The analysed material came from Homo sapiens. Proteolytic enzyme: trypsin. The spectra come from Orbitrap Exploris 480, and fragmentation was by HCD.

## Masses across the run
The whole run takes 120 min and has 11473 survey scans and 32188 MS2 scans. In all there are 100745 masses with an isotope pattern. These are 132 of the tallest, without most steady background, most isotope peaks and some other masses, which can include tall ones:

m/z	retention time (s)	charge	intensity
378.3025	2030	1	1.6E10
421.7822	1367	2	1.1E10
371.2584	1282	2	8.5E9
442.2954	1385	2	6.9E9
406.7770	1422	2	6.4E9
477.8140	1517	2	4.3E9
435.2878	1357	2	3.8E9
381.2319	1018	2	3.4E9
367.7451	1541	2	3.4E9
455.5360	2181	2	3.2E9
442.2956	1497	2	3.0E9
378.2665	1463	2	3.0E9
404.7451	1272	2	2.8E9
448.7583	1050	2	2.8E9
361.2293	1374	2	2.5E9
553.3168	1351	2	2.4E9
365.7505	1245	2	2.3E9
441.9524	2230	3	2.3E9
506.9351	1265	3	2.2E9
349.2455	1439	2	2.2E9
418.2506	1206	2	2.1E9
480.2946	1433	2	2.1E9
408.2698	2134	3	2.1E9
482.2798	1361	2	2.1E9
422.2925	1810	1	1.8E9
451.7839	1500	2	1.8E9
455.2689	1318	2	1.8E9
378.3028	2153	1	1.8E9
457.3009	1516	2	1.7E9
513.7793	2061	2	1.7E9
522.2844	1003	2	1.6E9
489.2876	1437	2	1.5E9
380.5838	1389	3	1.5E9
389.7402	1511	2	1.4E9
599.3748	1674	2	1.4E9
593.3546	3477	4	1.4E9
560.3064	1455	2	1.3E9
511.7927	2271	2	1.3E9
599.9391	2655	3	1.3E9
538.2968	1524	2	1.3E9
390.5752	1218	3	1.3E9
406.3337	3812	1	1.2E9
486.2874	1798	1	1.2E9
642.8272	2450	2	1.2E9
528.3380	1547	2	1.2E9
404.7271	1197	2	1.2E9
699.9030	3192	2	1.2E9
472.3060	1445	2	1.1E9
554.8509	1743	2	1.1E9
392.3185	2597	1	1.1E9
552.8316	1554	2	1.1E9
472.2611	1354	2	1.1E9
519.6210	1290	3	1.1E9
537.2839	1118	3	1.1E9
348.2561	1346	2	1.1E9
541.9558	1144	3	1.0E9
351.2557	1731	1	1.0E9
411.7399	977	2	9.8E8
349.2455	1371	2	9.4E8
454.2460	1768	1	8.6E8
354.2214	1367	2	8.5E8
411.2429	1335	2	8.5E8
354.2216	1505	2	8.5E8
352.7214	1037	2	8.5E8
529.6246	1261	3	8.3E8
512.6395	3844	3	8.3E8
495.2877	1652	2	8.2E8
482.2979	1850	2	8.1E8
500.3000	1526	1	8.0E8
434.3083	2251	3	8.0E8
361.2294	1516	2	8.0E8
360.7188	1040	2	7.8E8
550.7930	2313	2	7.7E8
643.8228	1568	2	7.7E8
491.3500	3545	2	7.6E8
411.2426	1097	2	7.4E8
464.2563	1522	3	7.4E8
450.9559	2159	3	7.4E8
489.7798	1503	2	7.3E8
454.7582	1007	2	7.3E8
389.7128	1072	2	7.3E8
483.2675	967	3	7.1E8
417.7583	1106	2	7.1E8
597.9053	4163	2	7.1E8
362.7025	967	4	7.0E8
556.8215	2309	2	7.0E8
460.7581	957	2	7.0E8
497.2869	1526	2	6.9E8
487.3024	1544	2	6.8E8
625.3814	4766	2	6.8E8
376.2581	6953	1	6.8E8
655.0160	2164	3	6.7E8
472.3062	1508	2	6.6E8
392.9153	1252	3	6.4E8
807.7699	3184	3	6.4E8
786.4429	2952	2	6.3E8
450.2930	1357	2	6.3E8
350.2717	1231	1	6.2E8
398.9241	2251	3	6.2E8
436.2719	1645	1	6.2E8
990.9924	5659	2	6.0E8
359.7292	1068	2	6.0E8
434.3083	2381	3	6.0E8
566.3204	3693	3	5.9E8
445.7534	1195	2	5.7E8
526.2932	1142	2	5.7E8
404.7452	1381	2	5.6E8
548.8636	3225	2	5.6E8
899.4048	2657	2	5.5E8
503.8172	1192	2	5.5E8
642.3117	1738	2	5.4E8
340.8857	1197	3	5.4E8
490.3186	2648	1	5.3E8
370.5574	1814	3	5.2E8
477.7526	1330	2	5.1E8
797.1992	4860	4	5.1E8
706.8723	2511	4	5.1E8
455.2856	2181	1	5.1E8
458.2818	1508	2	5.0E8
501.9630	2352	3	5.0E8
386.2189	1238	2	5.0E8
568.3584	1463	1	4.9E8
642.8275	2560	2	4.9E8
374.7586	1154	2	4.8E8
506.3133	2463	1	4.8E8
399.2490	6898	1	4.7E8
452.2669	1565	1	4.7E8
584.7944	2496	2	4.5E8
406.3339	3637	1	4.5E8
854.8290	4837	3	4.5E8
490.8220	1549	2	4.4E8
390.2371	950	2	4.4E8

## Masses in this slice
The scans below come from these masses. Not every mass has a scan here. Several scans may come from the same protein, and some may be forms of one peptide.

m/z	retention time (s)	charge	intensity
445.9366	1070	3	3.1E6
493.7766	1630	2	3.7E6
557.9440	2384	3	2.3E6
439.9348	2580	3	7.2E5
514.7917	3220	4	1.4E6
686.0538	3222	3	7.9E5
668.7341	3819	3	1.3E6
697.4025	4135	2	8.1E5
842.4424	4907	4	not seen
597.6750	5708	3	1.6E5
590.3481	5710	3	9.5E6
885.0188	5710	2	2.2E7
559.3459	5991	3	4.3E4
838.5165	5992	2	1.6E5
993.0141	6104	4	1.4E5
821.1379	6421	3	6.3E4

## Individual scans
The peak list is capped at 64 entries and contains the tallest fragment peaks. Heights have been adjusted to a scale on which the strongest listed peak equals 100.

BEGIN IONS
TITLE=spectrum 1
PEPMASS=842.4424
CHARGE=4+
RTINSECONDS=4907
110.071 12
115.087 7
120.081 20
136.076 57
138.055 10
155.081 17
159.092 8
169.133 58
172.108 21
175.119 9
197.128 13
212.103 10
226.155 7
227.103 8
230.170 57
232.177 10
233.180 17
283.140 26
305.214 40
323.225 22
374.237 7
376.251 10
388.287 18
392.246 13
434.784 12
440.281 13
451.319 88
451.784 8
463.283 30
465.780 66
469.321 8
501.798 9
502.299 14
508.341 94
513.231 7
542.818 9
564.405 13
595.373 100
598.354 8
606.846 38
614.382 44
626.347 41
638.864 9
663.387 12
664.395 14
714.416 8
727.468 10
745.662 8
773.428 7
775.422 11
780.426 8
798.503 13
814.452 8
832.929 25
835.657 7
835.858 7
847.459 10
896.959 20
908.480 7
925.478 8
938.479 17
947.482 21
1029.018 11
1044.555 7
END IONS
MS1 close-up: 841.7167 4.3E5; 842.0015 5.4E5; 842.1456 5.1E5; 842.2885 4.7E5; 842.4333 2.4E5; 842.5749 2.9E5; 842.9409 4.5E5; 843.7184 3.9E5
Potential peptides:
1) (tmtpro)-RNTEILTGSWSDQTYPEGTQAIYK(tmtpro) [90%]
Protein: Complement factor H (CFH, P08603)
Peak identities:
451.319	y1
614.382	y2
727.468	y3
798.503	y4
542.818	y7++
638.864	b9++
775.422	b11++
832.929	b12++
896.959	b13++
947.482	b14++
1029.018	b15++
938.479	b14-H2O++
513.231	internal PEGTQ
136.076	Imm-Y
159.092	Imm-W
305.214	intact tag

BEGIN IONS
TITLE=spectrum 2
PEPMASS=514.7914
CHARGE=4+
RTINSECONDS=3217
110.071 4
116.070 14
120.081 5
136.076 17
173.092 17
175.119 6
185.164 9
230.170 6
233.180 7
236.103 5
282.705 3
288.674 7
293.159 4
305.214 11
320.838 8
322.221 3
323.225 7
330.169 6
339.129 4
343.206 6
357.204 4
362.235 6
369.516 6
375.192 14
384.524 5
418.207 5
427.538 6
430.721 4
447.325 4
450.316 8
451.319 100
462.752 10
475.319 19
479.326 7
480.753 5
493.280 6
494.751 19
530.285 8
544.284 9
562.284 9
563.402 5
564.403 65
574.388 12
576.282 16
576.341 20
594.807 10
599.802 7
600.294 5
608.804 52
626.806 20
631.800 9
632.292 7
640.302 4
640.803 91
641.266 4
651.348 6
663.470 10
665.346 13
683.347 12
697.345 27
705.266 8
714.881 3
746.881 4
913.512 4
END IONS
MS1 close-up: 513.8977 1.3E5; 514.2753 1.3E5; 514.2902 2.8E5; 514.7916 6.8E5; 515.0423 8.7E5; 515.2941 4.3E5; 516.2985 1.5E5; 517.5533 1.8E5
Potential peptides:
1) (tmtpro)-RN(deam)HM(ox)QYEIVIK(tmtpro) [99%]
Protein: Inter-alpha-trypsin inhibitor heavy chain H1 (ITIH1, P19827)
Peak identities:
451.319	y1
564.403	y2
282.705	y2++
663.470	y3
576.341	b2
288.674	b2++
357.204	b3++
430.721	b4++
494.751	b5++
330.169	b5+++
576.282	b6++
384.524	b6+++
640.803	b7++
427.538	b7+++
697.345	b8++
746.881	b9++
631.800	b7-H2O++
632.292	b7-NH3++
110.071	Imm-H
136.076	Imm-Y
305.214	intact tag

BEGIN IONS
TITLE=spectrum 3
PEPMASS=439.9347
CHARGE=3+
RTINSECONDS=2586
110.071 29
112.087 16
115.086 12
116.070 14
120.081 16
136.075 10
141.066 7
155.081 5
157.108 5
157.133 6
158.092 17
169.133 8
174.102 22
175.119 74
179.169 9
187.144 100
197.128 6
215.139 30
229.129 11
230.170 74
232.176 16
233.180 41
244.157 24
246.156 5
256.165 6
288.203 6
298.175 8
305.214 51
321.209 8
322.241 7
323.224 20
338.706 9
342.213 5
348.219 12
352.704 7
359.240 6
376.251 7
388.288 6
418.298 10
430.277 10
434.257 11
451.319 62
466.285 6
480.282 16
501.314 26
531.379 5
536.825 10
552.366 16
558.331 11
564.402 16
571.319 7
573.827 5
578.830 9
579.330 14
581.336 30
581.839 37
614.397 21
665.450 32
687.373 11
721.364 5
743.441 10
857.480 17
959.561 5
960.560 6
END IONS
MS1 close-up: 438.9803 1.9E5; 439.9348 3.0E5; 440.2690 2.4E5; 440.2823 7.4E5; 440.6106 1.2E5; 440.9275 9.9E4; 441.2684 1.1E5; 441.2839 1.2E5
Potential peptides:
1) (tmtpro)-RNELAALAR [99%]
Protein: Podocan (PODN, Q7Z5L7)
Peak identities:
175.119	y1
246.156	y2
359.240	y3
430.277	y4
501.314	y5
614.397	y6
743.441	y7
857.480	y8
352.704	b3++
959.561	b6
480.282	b6++
536.825	b7++
157.108	y1-H2O
158.092	y1-NH3
229.129	y2-NH3
342.213	y3-NH3
558.331	b2-NH3
687.373	b3-NH3
434.257	parent-NH3+++
256.165	internal LAA
112.087	Imm-R-NH3
305.214	intact tag
960.560	b6 isotope

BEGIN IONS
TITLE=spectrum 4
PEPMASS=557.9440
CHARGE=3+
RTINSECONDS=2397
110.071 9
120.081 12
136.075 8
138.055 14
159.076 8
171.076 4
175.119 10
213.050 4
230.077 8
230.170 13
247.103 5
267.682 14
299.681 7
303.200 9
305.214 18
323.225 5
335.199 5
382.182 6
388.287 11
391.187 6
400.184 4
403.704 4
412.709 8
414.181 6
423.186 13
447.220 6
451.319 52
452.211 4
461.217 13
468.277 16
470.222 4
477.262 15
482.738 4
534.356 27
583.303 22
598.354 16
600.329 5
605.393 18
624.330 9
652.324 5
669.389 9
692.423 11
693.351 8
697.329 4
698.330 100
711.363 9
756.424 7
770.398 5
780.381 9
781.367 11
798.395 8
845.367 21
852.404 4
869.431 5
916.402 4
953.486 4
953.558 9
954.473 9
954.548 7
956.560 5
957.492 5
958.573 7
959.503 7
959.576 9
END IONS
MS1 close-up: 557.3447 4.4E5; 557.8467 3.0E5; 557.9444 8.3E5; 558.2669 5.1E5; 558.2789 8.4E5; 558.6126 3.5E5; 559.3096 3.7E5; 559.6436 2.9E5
Potential peptides:
1) (tmtpro)-YDDM(ox)ASAM(ox)K(tmtpro) [99%]
Protein: 14-3-3 protein eta (YWHAH, Q04917)
Peak identities:
451.319	y1
598.354	y2
299.681	y2++
669.389	y3
335.199	y3++
756.424	y4
468.277	b1
583.303	b2
698.330	b3
845.367	b4
916.402	b5
534.356	y2-CH4SO
267.682	y2-CH4SO++
605.393	y3-CH4SO
303.200	y3-CH4SO++
692.423	y4-CH4SO
781.367	b4-CH4SO
852.404	b5-CH4SO
136.075	Imm-Y
305.214	intact tag

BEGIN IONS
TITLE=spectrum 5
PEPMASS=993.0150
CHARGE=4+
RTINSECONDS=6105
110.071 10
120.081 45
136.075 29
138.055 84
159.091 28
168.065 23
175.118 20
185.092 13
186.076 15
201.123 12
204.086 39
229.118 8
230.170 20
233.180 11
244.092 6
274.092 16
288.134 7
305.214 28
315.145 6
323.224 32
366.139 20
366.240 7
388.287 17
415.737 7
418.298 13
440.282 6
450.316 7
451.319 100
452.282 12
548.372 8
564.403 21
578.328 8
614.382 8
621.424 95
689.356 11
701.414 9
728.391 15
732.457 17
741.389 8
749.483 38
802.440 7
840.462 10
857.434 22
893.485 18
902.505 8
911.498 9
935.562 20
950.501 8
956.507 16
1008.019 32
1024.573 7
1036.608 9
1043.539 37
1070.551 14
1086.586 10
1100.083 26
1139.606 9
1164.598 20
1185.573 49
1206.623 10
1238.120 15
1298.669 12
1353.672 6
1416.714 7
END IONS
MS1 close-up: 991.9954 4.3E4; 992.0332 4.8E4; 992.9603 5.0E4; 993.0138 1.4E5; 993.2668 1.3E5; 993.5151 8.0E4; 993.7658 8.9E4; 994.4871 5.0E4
Potential peptides:
1) (tmtpro)-FFEEVNDPAK(tmtpro)NDALEM(ox)VEETTWQGLK(tmtpro) [99%]
Protein: Very long-chain specific acyl-CoA dehydrogenase, mitochondrial (ACADVL, P49748)
Peak identities:
451.319	y1
564.403	y2
621.424	y3
749.483	y4
935.562	y5
1036.608	y6
452.282	b1
728.391	b3
857.434	b4
956.507	b5
1070.551	b6
1185.573	b7
1353.672	b9
893.485	b10++
950.501	b11++
1008.019	b12++
1043.539	b13++
1100.083	b14++
1164.598	b15++
1238.120	b16++
732.457	y4-NH3
201.123	internal EV-CO
229.118	internal EV
288.134	internal TW
315.145	internal WQ
120.081	Imm-F
159.091	Imm-W
305.214	intact tag

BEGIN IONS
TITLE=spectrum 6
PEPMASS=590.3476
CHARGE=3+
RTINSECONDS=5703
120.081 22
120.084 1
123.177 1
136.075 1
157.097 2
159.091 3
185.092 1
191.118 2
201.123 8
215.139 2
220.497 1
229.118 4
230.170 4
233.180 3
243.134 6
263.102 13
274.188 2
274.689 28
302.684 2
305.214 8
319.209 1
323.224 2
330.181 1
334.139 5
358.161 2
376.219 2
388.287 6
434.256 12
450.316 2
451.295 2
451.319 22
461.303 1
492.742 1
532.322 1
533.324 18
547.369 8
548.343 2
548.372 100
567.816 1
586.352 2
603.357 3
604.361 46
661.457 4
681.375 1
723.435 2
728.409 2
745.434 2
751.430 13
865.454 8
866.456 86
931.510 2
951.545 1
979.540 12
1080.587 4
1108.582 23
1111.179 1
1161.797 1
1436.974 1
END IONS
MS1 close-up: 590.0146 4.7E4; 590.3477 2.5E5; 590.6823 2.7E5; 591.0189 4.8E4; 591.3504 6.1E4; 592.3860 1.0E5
Potential peptides:
1) (tmtpro)-EVAFDLEIPK(tmtpro) [99%]
Protein: Inter-alpha-trypsin inhibitor heavy chain H1 (ITIH1, P19827)
Peak identities:
451.319	y1
548.372	y2
274.689	y2++
661.457	y3
434.256	b1
533.324	b2
604.361	b3
751.430	b4
866.456	b5
979.540	b6
1108.582	b7
586.352	b3-H2O
723.435	a4
951.545	a6
1080.587	a7
201.123	internal DL-CO
215.139	internal LE-CO
229.118	internal DL
243.134	internal LE
263.102	internal FD
334.139	internal AFD
358.161	internal DLE
120.081	Imm-F
305.214	intact tag

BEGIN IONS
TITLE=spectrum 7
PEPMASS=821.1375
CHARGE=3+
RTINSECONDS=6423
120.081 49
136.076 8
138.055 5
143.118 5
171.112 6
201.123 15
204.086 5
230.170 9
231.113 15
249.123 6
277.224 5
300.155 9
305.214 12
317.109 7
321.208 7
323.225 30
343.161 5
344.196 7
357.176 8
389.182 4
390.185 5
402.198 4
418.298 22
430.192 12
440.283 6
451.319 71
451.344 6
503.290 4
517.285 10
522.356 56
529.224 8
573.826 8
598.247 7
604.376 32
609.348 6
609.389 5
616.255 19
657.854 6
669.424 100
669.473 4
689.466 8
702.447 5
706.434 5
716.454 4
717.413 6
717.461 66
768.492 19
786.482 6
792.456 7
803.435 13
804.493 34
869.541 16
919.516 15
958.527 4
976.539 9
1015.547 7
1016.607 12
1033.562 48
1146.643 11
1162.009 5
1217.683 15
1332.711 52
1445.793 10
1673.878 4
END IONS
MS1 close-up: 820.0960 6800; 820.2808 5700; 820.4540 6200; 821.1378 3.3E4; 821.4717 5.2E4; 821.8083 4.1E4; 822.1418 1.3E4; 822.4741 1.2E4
Potential peptides:
1) (tmtpro)-LWISN(deam)GGLADIFTVFAK(tmtpro) [99%]
Protein: Very long-chain specific acyl-CoA dehydrogenase, mitochondrial (ACADVL, P49748)
Peak identities:
451.319	y1
522.356	y2
669.424	y3
768.492	y4
869.541	y5
1016.607	y6
418.298	b1
604.376	b2
717.461	b3
804.493	b4
919.516	b5
976.539	b6
1033.562	b7
1146.643	b8
1217.683	b9
1332.711	b10
1445.793	b11
786.482	b4-H2O
958.527	b6-H2O
1015.547	b7-H2O
689.466	a3
143.118	internal GL-CO
171.112	internal GL
201.123	internal IS
231.113	internal FT-H2O
249.123	internal FT
300.155	internal LAD
317.109	internal SN(deam)GG
343.161	internal N(deam)GGL
357.176	internal GLAD
120.081	Imm-F
305.214	intact tag

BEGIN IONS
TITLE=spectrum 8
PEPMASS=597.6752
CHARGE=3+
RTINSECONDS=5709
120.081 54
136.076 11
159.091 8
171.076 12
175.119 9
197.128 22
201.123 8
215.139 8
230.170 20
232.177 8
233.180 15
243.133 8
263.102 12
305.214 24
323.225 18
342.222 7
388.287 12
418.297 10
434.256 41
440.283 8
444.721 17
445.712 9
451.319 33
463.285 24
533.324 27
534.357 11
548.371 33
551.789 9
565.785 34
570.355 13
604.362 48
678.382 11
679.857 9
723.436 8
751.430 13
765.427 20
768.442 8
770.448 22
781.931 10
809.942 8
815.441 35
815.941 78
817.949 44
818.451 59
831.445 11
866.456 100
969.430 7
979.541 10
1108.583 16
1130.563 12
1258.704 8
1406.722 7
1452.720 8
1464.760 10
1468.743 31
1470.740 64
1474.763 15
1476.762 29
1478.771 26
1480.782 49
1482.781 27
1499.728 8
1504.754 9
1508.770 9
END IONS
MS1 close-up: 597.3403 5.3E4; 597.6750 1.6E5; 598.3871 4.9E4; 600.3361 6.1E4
Against scan 6, the neutral mass is about 21.98 Da heavier. The peaks in common include that scan's b1, b2, b3, b4, b5, b6, y1 and y2. Shifted by that mass: scan 6's b7 to 1130.563.
Potential peptides:
1) (tmtpro)-EVAFDLEIPK(tmtpro) and a sodium ion in place of a proton (+21.982 Da), position not fixed by the fragments [90%]
Protein: Inter-alpha-trypsin inhibitor heavy chain H1 (ITIH1, P19827)
Peak identities:
451.319	y1
548.371	y2
463.285	y5++
1258.704	y8
434.256	b1
533.324	b2
604.362	b3
751.430	b4
866.456	b5
979.541	b6
1130.563	b7
723.436	a4
120.081	Imm-F
305.214	intact tag

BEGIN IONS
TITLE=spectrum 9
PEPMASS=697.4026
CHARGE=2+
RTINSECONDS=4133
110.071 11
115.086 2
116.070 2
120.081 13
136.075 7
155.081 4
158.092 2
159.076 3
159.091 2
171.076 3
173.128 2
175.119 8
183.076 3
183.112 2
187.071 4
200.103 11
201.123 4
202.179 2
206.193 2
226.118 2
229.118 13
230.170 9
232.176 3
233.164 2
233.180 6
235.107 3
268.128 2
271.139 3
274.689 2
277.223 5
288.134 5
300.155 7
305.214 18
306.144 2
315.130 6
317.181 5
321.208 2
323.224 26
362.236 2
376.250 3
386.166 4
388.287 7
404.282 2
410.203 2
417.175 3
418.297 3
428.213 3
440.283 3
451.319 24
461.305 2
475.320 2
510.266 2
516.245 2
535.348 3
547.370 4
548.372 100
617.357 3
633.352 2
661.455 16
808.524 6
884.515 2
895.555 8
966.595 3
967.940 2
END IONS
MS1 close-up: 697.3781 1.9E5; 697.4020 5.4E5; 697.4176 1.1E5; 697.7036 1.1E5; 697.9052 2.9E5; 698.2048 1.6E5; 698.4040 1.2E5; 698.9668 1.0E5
Potential peptides:
1) LDAQASFLPK(tmtpro) [99%]
Protein: Inter-alpha-trypsin inhibitor heavy chain H1 (ITIH1, P19827)
Peak identities:
451.319	y1
548.372	y2
661.455	y3
808.524	y4
895.555	y5
966.595	y6
229.118	b2
300.155	b3
428.213	b4
410.203	b4-H2O
201.123	a2
159.076	internal AS
187.071	internal DA
200.103	internal AQ
235.107	internal SF
271.139	internal AQA
288.134	internal ASF-H2O
306.144	internal ASF
315.130	internal DAQ
386.166	internal DAQA
120.081	Imm-F
305.214	intact tag

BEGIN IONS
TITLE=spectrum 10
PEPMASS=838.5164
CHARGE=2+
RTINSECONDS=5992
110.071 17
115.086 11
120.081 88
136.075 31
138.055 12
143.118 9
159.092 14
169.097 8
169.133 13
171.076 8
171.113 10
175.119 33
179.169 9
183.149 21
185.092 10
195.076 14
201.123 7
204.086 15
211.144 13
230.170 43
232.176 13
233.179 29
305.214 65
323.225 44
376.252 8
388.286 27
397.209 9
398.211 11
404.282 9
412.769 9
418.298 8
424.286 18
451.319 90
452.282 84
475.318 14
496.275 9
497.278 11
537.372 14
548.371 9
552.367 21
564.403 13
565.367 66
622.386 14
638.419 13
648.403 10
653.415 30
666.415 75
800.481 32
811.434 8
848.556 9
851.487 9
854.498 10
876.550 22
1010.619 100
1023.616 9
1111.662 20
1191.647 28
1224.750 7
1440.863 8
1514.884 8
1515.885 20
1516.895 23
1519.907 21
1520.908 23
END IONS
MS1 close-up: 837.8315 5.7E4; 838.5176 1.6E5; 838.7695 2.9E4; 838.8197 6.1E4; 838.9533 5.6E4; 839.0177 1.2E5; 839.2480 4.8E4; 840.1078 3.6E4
Potential peptides:
1) (tmtpro)-FLTPLFTTK(tmtpro) [99%]
Protein: Ammonium transporter Rh type A (RHAG, Q02094)
Peak identities:
451.319	y1
552.367	y2
653.415	y3
800.481	y4
1010.619	y6
1111.662	y7
1224.750	y8
452.282	b1
565.367	b2
666.415	b3
876.550	b5
1023.616	b6
648.403	b3-H2O
424.286	a1
537.372	a2
638.419	a3
848.556	a5
183.149	internal PL-CO
211.144	internal PL
120.081	Imm-F
305.214	intact tag

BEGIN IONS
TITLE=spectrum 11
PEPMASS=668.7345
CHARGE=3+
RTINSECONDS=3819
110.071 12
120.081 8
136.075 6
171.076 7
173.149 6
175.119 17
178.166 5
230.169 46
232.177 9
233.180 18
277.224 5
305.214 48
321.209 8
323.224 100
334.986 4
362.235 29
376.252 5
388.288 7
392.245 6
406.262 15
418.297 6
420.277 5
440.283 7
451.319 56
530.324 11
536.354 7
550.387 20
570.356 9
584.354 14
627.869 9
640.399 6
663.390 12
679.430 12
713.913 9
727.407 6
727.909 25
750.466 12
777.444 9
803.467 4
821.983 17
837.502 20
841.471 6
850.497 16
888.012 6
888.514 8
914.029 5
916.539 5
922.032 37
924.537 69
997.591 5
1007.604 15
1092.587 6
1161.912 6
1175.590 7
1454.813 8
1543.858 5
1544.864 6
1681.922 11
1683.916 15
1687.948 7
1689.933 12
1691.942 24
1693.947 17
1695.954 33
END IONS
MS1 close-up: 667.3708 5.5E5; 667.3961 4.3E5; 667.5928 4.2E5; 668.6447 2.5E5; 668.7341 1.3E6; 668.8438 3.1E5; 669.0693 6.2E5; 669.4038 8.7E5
Potential peptides: not identified

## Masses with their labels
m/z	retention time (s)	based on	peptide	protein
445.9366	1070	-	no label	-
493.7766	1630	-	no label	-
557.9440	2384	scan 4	(tmtpro)-YDDM(ox)ASAM(ox)K(tmtpro)	YWHAH
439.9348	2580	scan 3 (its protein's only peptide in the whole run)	(tmtpro)-RNELAALAR	PODN (rests on one peptide)
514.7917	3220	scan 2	(tmtpro)-RN(deam)HM(ox)QYEIVIK(tmtpro)	ITIH1
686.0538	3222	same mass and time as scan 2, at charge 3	(tmtpro)-RN(deam)HM(ox)QYEIVIK(tmtpro)	ITIH1
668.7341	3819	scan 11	no label	-
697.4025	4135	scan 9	LDAQASFLPK(tmtpro)	ITIH1
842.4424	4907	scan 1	(tmtpro)-RNTEILTGSWSDQTYPEGTQAIYK(tmtpro)	CFH
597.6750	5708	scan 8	(tmtpro)-EVAFDLEIPK(tmtpro), carrying a sodium ion in place of a proton (+21.982 Da) at an undetermined site	ITIH1
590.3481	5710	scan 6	(tmtpro)-EVAFDLEIPK(tmtpro)	ITIH1
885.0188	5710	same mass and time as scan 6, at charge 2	(tmtpro)-EVAFDLEIPK(tmtpro)	ITIH1
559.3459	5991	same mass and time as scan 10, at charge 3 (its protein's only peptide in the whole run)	(tmtpro)-FLTPLFTTK(tmtpro)	RHAG (rests on one peptide)
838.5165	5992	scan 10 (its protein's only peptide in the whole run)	(tmtpro)-FLTPLFTTK(tmtpro)	RHAG (rests on one peptide)
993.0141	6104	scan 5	(tmtpro)-FFEEVNDPAK(tmtpro)NDALEM(ox)VEETTWQGLK(tmtpro)	ACADVL
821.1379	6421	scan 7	(tmtpro)-LWISN(deam)GGLADIFTVFAK(tmtpro)	ACADVL

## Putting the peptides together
- Scans 2, 6, 8 and 9: 3 peptides of Inter-alpha-trypsin inhibitor heavy chain H1 (ITIH1, P19827). These scans cover residues 84-93, 170-180 and 205-214 of its 911 residues.
- Scans 5 and 7: 2 peptides of Very long-chain specific acyl-CoA dehydrogenase, mitochondrial (ACADVL, P49748). These scans cover residues 112-137 and 248-264 of its 655 residues.